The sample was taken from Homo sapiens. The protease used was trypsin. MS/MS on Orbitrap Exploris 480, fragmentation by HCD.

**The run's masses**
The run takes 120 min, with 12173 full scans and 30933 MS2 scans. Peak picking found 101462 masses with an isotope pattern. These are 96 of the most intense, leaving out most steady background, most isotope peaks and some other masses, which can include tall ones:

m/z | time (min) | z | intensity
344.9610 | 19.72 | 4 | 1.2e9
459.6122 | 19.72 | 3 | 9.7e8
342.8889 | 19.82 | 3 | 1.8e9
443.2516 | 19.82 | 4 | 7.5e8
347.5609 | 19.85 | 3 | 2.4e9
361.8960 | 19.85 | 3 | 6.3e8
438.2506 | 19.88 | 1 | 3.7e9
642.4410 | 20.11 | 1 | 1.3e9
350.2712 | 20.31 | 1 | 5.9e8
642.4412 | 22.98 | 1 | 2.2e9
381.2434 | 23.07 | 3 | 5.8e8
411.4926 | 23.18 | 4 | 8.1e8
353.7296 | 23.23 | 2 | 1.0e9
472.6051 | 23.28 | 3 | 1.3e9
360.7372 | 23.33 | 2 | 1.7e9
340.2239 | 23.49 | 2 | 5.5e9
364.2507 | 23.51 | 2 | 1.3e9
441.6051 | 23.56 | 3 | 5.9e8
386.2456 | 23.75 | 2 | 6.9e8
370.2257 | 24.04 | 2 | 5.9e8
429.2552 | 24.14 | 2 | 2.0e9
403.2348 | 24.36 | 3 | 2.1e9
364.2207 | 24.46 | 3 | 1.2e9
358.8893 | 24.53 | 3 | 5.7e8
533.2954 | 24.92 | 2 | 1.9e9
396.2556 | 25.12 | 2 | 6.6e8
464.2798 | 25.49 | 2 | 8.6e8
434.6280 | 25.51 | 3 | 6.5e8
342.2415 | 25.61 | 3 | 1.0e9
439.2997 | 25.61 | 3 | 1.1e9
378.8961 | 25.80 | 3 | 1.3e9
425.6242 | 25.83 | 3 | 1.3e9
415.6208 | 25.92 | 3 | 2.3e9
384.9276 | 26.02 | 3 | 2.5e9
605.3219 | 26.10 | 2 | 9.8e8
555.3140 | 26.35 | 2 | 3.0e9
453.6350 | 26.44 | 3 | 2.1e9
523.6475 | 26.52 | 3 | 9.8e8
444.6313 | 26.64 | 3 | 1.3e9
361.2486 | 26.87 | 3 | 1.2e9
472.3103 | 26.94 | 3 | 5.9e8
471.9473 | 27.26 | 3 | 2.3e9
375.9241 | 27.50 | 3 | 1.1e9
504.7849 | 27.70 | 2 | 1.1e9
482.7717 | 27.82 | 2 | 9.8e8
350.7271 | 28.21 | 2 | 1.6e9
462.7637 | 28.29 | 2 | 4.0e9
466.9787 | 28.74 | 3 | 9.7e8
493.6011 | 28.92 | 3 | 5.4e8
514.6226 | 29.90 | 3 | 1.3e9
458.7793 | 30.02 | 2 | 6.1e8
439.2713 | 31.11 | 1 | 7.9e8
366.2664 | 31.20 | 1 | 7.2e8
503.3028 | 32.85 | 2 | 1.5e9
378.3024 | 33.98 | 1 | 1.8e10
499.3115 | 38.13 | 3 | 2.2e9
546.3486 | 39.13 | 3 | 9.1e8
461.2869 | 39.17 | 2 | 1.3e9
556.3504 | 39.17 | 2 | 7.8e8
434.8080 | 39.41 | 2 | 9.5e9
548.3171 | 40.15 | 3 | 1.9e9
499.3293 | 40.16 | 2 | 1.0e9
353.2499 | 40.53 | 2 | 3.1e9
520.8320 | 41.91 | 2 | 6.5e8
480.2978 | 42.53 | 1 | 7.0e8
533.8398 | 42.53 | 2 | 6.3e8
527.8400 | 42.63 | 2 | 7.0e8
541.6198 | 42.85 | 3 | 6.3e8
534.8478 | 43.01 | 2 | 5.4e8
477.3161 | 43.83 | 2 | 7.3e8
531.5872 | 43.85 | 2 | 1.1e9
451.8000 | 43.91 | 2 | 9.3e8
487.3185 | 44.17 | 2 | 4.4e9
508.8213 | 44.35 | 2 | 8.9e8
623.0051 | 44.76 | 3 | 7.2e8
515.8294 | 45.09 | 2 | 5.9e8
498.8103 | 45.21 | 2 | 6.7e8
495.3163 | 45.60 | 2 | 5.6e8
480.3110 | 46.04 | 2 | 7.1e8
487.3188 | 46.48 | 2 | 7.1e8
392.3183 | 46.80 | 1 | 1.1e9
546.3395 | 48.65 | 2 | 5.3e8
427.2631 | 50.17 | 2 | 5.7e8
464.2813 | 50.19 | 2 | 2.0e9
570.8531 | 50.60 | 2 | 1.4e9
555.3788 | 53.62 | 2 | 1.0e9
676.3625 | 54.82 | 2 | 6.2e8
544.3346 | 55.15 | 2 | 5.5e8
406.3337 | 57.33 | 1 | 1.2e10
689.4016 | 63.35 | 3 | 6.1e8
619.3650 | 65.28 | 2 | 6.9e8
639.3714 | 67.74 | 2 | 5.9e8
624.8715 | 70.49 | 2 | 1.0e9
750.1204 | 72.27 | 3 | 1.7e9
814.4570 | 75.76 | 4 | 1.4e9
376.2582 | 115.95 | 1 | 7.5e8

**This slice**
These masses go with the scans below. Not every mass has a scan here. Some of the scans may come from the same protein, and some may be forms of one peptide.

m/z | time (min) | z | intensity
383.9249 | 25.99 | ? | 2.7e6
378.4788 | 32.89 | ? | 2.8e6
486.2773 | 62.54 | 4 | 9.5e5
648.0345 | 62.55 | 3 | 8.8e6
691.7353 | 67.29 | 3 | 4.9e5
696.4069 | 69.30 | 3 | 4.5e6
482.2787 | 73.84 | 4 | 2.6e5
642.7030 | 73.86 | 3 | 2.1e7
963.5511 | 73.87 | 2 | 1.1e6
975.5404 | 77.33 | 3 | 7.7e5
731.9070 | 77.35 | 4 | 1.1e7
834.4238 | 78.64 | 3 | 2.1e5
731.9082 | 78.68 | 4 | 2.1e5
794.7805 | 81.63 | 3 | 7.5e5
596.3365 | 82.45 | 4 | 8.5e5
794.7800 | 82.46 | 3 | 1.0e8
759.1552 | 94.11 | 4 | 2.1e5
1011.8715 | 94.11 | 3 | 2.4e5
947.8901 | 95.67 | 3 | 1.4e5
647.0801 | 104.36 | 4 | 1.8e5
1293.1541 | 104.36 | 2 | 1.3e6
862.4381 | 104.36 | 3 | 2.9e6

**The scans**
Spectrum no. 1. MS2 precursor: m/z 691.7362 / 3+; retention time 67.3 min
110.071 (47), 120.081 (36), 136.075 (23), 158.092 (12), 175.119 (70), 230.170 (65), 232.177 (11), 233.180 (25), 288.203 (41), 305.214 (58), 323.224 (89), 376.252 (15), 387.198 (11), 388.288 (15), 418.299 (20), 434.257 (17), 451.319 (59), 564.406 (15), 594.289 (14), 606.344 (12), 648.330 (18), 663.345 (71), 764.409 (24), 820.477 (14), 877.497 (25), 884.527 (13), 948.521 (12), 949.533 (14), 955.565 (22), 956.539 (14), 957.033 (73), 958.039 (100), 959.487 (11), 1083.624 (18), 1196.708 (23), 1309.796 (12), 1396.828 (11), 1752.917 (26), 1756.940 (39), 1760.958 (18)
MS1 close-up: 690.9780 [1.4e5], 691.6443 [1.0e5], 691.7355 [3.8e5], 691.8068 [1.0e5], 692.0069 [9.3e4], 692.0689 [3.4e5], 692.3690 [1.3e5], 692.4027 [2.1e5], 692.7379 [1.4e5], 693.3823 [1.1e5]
Matched peaks:
- y1 +R, 175.119
- y5, 884.527
- y6 +A, 955.565
- y7 +Q, 1083.624
- y8 +L, 1196.708
- y9 +L, 1309.796
- y10 +S, 1396.828
- y13(2+) +TAA, 820.477
- b1 +(tmtpro)-E, 434.257
- b3 +TA, 606.344
- b5 +AS, 764.409
- b6 +L, 877.497
- y1-NH3, 158.092
- Y immonium, 136.075
- intact tag, 305.214
Assignment: (tmtpro)-ETAASLLQAGYK(tmtpro)GR
Reliability: 99%
Protein: Prothrombin (F2, P00734)

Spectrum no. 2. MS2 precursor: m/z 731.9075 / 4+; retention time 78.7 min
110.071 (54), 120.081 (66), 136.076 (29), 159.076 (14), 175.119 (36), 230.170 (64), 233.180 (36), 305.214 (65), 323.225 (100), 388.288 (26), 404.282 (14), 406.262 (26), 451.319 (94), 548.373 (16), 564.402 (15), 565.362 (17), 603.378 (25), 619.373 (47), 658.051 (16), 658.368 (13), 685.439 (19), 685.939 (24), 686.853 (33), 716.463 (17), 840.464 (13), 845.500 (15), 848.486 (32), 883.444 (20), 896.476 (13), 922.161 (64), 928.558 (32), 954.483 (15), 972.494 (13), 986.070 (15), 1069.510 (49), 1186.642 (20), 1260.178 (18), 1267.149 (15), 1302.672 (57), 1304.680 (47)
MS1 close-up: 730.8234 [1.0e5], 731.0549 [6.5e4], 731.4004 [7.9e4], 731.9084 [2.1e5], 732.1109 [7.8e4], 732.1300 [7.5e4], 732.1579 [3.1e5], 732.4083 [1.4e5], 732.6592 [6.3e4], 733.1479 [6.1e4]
Matched peaks:
- y1 +K(tmtpro), 451.319
- y6(2+), 685.439
- y10(2+), 928.558
- y10(3+), 619.373
- y11(2+) +D, 986.070
- y16(2+), 1186.642
- y17(2+) +F, 1260.178
- y17(3+), 840.464
- b1 +(tmtpro)-T, 406.262
- b6, 883.444
- b7 +A, 954.483
- b8 +D, 1069.510
- F immonium, 120.081
- intact tag, 305.214
- y6(2+) M+1, 685.939
Assignment: (tmtpro)-TFGSGEADC(cam)GLRPLFEK(tmtpro)K(tmtpro)
Reliability: 90%
Protein: Prothrombin (F2, P00734)

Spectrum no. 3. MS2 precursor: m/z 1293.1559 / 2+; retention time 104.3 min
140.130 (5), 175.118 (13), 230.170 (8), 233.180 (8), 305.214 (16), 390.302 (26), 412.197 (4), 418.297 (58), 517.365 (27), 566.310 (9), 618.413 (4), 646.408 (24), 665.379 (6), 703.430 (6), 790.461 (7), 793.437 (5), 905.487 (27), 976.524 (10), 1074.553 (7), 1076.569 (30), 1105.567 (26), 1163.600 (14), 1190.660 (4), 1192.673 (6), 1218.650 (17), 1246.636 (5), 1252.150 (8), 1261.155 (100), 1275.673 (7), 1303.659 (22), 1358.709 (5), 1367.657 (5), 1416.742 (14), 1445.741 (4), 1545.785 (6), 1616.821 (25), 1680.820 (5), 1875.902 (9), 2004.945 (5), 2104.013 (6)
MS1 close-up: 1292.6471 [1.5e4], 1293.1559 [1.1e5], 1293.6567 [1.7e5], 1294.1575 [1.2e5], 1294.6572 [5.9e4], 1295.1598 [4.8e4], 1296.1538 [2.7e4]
Matched peaks:
- y1 +R, 175.118
- y4 +MLF, 566.310
- y5 +V, 665.379
- y6 +Q, 793.437
- y8 +PW, 1076.569
- y9 +S, 1163.600
- y11 +GM(ox), 1367.657
- y14 +AEI, 1680.820
- b1 +(tmtpro)-I, 418.297
- b2 +V, 517.365
- b3 +E, 646.408
- b4 +G, 703.430
- b5 +S, 790.461
- b6 +D, 905.487
- b7 +A, 976.524
- b8 +E, 1105.567
- b9 +I, 1218.650
- b10 +G, 1275.673
- y10-CH4SO, 1246.636
- y11-CH4SO, 1303.659
- y12-CH4SO, 1416.742
- y13-CH4SO, 1545.785
- y14-CH4SO, 1616.821
- y17-CH4SO, 1875.902
- y18-CH4SO, 2004.945
- y19-CH4SO, 2104.013
- b11-CH4SO, 1358.709
- b12-CH4SO, 1445.741
- a1, 390.302
- a3, 618.413
- a9, 1190.660
- p-CH4SO(2+), 1261.155
- internal-PWQ, 412.197
- intact tag, 305.214
Assignment: (tmtpro)-IVEGSDAEIGM(ox)SPWQVMLFR
Reliability: 99%
Protein: Prothrombin (F2, P00734)

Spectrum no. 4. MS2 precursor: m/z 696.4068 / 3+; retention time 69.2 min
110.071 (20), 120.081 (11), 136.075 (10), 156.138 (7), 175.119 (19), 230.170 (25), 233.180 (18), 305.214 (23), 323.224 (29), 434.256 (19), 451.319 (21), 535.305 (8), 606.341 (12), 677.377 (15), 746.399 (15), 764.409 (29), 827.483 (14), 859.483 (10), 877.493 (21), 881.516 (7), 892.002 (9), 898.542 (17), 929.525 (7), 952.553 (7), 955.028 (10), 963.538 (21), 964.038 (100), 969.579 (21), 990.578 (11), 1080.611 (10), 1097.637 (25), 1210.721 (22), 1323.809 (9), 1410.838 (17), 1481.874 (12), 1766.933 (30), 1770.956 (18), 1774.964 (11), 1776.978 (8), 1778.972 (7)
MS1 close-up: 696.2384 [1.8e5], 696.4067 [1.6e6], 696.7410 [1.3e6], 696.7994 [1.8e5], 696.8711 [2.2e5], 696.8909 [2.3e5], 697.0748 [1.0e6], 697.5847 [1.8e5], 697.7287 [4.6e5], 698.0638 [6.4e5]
Compared with scan 1, the neutral mass is about 14.01 Da heavier. Shared peaks include that scan's b1, b3, b5 and b6. Shifted by that mass: that scan's y5 to 898.542, y6 to 969.579, y7 to 1097.637, y8 to 1210.721, y9 to 1323.809.
Matched peaks:
- y5, 898.542
- y6 +A, 969.579
- y7 +Q, 1097.637
- y8 +L, 1210.721
- y9 +L, 1323.809
- y10 +S, 1410.838
- y11 +A, 1481.874
- y13(2+) +TA, 827.483
- b1 +(tmtpro)-E, 434.256
- b2 +T, 535.305
- b3 +A, 606.341
- b4 +A, 677.377
- b5 +S, 764.409
- b6 +L, 877.493
- b7 +L, 990.578
- y5-NH3, 881.516
- y6-NH3, 952.553
- y7-NH3, 1080.611
- b5-H2O, 746.399
- b6-H2O, 859.483
- Y immonium, 136.075
- intact tag, 305.214
Assignment: (tmtpro)-ETAASLLQAGYK(tmtpro)GR(me)
Reliability: 50%
Protein: Prothrombin (F2, P00734), if the peptide is right

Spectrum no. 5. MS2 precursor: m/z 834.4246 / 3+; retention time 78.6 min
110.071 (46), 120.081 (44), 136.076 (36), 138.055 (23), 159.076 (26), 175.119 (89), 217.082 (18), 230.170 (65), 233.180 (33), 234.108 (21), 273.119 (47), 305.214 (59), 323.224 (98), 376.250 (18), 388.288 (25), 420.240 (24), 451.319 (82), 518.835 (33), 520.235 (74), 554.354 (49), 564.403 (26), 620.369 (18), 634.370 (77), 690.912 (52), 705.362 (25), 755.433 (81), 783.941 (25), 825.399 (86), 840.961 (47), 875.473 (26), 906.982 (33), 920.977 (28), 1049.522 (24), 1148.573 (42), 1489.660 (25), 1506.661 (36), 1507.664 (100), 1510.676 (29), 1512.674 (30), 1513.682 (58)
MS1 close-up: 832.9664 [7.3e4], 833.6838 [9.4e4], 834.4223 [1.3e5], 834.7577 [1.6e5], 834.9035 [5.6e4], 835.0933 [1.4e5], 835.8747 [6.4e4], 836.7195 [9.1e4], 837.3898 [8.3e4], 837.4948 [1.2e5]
Matched peaks:
- y2 +TN, 234.108
- b1 +(tmtpro)-D, 420.240
- b4(2+) +K(tmtpro)LA, 518.835
- b5(2+) +A, 554.354
- b6(2+) +C(cam), 634.370
- b7(2+) +L, 690.912
- b8(2+) +E, 755.433
- b9(2+) +G, 783.941
- b10(2+) +N, 840.961
- b11(2+) +C(cam), 920.977
- b14(2+) +AEG, 1049.522
- y2-NH3, 217.082
- y3-H2O, 273.119
- intact tag, 305.214
Assignment: (tmtpro)-DK(tmtpro)LAAC(cam)LEGNC(cam)AEGLGTN
Reliability: 99%
Protein: Prothrombin (F2, P00734)

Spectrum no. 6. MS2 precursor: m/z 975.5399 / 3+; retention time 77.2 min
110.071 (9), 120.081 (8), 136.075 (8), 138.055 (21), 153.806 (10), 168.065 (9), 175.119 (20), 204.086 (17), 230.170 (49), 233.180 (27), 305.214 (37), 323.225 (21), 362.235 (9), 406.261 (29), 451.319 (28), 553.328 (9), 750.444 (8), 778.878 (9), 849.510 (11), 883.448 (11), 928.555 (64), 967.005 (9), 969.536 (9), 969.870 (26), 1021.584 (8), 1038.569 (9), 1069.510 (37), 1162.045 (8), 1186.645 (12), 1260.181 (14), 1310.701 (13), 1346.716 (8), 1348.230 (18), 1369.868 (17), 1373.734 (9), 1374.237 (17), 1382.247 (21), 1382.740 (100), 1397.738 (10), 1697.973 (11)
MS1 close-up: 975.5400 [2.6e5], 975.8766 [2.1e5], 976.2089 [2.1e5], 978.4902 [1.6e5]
The same neutral mass as scan 2, in a different charge state. Shared peaks include that scan's b1, b6, b8, y1, y10(2+), y16(2+) and y17(2+).
Matched peaks:
- y1 +K(tmtpro), 451.319
- y6, 1369.868
- y10(2+), 928.555
- y12(2+) +AD, 1021.584
- y16(2+), 1186.645
- y17(2+) +F, 1260.181
- b1 +(tmtpro)-T, 406.261
- b2 +F, 553.328
- b6, 883.448
- b8 +AD, 1069.510
- p-H2O(3+), 969.536
- p-NH3(3+), 969.870
- F immonium, 120.081
- intact tag, 305.214
Assignment: (tmtpro)-TFGSGEADC(cam)GLRPLFEK(tmtpro)K(tmtpro)
Reliability: 90%
Protein: Prothrombin (F2, P00734)

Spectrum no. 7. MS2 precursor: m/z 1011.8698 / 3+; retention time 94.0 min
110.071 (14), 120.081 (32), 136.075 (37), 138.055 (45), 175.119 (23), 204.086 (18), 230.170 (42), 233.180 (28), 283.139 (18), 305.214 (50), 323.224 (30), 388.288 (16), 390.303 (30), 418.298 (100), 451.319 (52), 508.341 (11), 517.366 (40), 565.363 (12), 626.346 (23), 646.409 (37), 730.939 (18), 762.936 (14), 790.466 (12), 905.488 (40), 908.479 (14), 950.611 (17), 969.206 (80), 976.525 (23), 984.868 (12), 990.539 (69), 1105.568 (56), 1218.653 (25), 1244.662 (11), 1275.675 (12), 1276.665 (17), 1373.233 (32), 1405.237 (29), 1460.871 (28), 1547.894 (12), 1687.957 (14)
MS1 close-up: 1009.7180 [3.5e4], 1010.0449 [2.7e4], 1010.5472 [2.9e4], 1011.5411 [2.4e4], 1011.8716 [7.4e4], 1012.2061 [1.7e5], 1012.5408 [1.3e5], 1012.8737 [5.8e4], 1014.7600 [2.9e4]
Compared with scan 3, this peptide measures about 448.29 Da heavier. Recurring here: that scan's b2, b3, b5, b6, b7, b8, b9 and b10.
Matched peaks:
- y1 +K(tmtpro), 451.319
- y9(2+), 762.936
- y12(2+) +GM(ox)S, 908.479
- b1 +(tmtpro)-I, 418.298
- b2 +V, 517.366
- b3 +E, 646.409
- b5 +GS, 790.466
- b6 +D, 905.488
- b7 +A, 976.525
- b8 +E, 1105.568
- b9 +I, 1218.653
- b10 +G, 1275.675
- y5-CH4SO, 950.611
- y9-CH4SO, 1460.871
- y9-CH4SO(2+), 730.939
- y10-CH4SO, 1547.894
- a1, 390.303
- p-CH4SO(3+), 990.539
- F immonium, 120.081
- intact tag, 305.214
Assignment: (tmtpro)-IVEGSDAEIGM(ox)SPWQVM(ox)LFRK(tmtpro)
Reliability: 99%
Protein: Prothrombin (F2, P00734)

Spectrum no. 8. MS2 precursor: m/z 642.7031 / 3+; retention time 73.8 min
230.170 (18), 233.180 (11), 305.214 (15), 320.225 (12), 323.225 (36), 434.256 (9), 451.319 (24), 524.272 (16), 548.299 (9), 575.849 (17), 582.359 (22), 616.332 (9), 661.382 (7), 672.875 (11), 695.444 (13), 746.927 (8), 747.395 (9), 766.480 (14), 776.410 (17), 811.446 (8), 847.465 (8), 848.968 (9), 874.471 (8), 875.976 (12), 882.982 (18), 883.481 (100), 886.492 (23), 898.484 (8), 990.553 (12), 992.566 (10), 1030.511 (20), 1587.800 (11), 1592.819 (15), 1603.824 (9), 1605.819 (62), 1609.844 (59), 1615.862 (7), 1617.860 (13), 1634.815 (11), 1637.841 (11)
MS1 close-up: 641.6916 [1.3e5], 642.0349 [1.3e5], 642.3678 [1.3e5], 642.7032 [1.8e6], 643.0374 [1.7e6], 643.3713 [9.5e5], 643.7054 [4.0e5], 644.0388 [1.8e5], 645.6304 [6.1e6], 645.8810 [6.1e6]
Matched peaks:
- y1 +K(tmtpro), 451.319
- y2 +M, 582.359
- y3 +L, 695.444
- y4 +A, 766.480
- y7(2+) +RDI, 575.849
- y10(2+) +NLD, 746.927
- b1 +(tmtpro)-E, 434.256
- b2 +N, 548.299
- b3 +L, 661.382
- b4 +D, 776.410
- b6(2+) +RD, 524.272
- b8(2+) +IA, 616.332
- b9(2+) +L, 672.875
- b6-NH3, 1030.511
- intact tag, 305.214
Assignment: (tmtpro)-ENLDRDIALMK(tmtpro)
Reliability: 99%
Protein: Prothrombin (F2, P00734)

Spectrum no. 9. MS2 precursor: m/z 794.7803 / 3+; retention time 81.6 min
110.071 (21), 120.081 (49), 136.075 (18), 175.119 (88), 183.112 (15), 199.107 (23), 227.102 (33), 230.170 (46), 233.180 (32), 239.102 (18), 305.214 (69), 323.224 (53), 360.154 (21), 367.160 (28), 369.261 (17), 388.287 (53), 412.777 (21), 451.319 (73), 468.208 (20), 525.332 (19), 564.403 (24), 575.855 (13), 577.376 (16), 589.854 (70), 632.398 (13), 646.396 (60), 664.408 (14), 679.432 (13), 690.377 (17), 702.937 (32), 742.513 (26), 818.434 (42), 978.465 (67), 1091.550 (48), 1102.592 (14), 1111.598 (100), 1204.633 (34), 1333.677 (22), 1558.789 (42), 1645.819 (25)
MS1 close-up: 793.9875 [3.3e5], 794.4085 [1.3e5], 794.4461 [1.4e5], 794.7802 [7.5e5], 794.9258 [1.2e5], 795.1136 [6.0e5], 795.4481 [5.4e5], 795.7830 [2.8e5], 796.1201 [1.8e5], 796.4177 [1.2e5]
Matched peaks:
- y1 +R, 175.119
- y6, 690.377
- y8 +GA, 818.434
- y9 +C(cam), 978.465
- y10 +L, 1091.550
- y11 +L, 1204.633
- y12 +E, 1333.677
- y14 +PQ, 1558.789
- y15 +S, 1645.819
- b1(2+) +(tmtpro)-K(tmtpro), 369.261
- b2(2+) +S, 412.777
- b4(2+) +PQ, 525.332
- b5(2+) +E, 589.854
- b6(2+) +L, 646.396
- b7(2+) +L, 702.937
- y3-NH3, 360.154
- intact tag, 305.214
Assignment: (tmtpro)-K(tmtpro)SPQELLC(cam)GASLISDR
Reliability: 99%
Protein: Prothrombin (F2, P00734)

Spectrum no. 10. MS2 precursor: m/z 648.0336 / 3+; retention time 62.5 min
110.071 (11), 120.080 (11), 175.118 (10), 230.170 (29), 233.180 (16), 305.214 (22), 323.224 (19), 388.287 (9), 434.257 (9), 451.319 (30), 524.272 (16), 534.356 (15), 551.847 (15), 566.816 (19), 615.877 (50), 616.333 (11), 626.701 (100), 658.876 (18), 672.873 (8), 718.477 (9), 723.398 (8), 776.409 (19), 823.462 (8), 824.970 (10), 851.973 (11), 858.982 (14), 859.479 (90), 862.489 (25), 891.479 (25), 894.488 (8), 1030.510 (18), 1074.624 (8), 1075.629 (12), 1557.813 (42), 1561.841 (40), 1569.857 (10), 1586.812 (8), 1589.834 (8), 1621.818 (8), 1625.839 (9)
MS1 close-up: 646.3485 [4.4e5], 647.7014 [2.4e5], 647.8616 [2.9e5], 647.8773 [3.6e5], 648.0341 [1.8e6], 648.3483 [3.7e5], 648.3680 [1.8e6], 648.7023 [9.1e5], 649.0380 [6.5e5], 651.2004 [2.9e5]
Compared with scan 8, this peptide measures about 15.99 Da heavier. Shared peaks include that scan's b1, b4, b6(2+), b8(2+), b9(2+) and y1.
Matched peaks:
- y1 +K(tmtpro), 451.319
- b1 +(tmtpro)-E, 434.257
- b4 +NLD, 776.409
- b6(2+) +RD, 524.272
- b8(2+) +IA, 616.333
- b9(2+) +L, 672.873
- y2-CH4SO, 534.356
- y4-CH4SO, 718.477
- b6-NH3, 1030.510
- p-CH4SO(3+), 626.701
- intact tag, 305.214
Assignment: (tmtpro)-ENLDRDIALM(ox)K(tmtpro)
Reliability: 90%
Protein: Prothrombin (F2, P00734)

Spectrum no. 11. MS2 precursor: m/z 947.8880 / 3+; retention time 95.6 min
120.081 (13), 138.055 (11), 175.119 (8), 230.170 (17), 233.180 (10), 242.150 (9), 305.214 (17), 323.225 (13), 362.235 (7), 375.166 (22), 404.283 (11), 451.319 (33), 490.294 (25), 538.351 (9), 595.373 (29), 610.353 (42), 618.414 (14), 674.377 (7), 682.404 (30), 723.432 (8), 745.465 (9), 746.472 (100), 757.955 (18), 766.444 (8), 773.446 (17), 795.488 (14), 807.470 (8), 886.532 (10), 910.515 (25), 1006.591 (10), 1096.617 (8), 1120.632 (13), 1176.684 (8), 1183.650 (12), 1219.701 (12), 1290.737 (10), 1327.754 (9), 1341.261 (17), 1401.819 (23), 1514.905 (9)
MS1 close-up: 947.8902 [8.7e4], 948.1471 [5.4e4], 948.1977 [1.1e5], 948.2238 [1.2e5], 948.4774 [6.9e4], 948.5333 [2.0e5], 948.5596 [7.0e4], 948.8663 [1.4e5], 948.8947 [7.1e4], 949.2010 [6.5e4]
Matched peaks:
- y1 +K(tmtpro), 451.319
- y4 +PVC(cam), 807.470
- y9, 1401.819
- y10 +L, 1514.905
- y10(2+), 757.955
- y18(2+), 1176.684
- b1 +(tmtpro)-G, 362.235
- b2 +Q, 490.294
- b4 +PS, 674.377
- b5 +V, 773.446
- b6 +L, 886.532
- b10, 1327.754
- intact tag, 305.214
Assignment: (tmtpro)-GQPSVLQVVN(deam)LPIVERPVC(cam)K(tmtpro)
Reliability: 80%
Competing matches: (tmtpro)-GQPSVLQ(deam)VVNLPIVERPVC(cam)K(tmtpro), probability 5%
Protein: Prothrombin (F2, P00734)

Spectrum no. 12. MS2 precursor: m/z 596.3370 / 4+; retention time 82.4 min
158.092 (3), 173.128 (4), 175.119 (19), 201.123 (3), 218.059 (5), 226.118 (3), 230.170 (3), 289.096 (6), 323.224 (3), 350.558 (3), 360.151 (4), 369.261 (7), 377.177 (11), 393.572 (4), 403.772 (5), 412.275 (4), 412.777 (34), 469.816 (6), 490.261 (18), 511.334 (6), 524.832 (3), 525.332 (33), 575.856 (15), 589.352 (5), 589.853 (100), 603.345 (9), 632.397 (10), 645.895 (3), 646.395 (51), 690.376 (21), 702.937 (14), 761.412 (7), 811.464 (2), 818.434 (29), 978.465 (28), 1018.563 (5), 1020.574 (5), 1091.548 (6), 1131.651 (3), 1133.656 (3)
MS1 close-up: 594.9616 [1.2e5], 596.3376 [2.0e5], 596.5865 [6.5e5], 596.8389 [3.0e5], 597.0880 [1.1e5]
Same neutral mass as scan 9, at another charge. Shared peaks include that scan's b5(2+), b6(2+), b7(2+), y1, y6, y8, y9 and y10.
Matched peaks:
- y1 +R, 175.119
- y3 +SD, 377.177
- y4 +I, 490.261
- y5 +L, 603.345
- y6 +S, 690.376
- y7 +A, 761.412
- y8 +G, 818.434
- y9 +C(cam), 978.465
- y10 +L, 1091.548
- b1(2+) +(tmtpro)-K(tmtpro), 369.261
- b2(2+) +S, 412.777
- b4(2+) +PQ, 525.332
- b5(2+) +E, 589.853
- b6(2+) +L, 646.395
- b7(2+) +L, 702.937
- b9(2+) +C(cam)G, 811.464
- y1-NH3, 158.092
- y3-NH3, 360.151
- b2-H2O(2+), 403.772
- internal-SL-CO, 173.128
- internal-SL, 201.123
- internal-C(cam)G, 218.059
- internal-PQ, 226.118
- internal-C(cam)GA, 289.096
Assignment: (tmtpro)-K(tmtpro)SPQELLC(cam)GASLISDR
Reliability: 99%
Protein: Prothrombin (F2, P00734)

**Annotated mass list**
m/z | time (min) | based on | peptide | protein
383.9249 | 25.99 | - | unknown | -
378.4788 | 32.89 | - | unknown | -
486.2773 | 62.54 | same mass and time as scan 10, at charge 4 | (tmtpro)-ENLDRDIALM(ox)K(tmtpro) | F2
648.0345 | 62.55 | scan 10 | (tmtpro)-ENLDRDIALM(ox)K(tmtpro) | F2
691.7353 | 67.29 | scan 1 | (tmtpro)-ETAASLLQAGYK(tmtpro)GR | F2
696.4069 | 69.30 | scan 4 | (tmtpro)-ETAASLLQAGYK(tmtpro)GR(me) (uncertain) | F2, if the peptide is right
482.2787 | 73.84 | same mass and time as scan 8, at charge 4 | (tmtpro)-ENLDRDIALMK(tmtpro) | F2
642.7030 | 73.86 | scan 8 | (tmtpro)-ENLDRDIALMK(tmtpro) | F2
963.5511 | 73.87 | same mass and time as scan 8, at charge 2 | (tmtpro)-ENLDRDIALMK(tmtpro) | F2
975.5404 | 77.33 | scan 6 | (tmtpro)-TFGSGEADC(cam)GLRPLFEK(tmtpro)K(tmtpro) | F2
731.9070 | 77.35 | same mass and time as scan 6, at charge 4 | (tmtpro)-TFGSGEADC(cam)GLRPLFEK(tmtpro)K(tmtpro) | F2
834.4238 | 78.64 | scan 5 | (tmtpro)-DK(tmtpro)LAAC(cam)LEGNC(cam)AEGLGTN | F2
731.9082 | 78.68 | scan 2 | (tmtpro)-TFGSGEADC(cam)GLRPLFEK(tmtpro)K(tmtpro) | F2
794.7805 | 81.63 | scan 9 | (tmtpro)-K(tmtpro)SPQELLC(cam)GASLISDR | F2
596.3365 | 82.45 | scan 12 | (tmtpro)-K(tmtpro)SPQELLC(cam)GASLISDR | F2
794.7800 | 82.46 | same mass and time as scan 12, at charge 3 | (tmtpro)-K(tmtpro)SPQELLC(cam)GASLISDR | F2
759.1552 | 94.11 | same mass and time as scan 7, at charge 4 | (tmtpro)-IVEGSDAEIGM(ox)SPWQVM(ox)LFRK(tmtpro) | F2
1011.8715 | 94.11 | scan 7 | (tmtpro)-IVEGSDAEIGM(ox)SPWQVM(ox)LFRK(tmtpro) | F2
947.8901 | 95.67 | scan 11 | (tmtpro)-GQPSVLQVVN(deam)LPIVERPVC(cam)K(tmtpro) (site uncertain) | F2
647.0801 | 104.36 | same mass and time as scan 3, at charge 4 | (tmtpro)-IVEGSDAEIGM(ox)SPWQVMLFR | F2
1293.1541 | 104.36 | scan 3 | (tmtpro)-IVEGSDAEIGM(ox)SPWQVMLFR | F2
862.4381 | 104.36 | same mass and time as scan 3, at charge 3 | (tmtpro)-IVEGSDAEIGM(ox)SPWQVMLFR | F2

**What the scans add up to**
- Scans 1, 2, 3, 5, 6, 7, 8, 9, 10, 11 and 12: 8 peptides of Prothrombin (F2, P00734). These scans cover residues 98-115, 328-345, 364-399, 457-467, 487-500 and 518-537 of its 622 residues. Scan 4 may belong here too.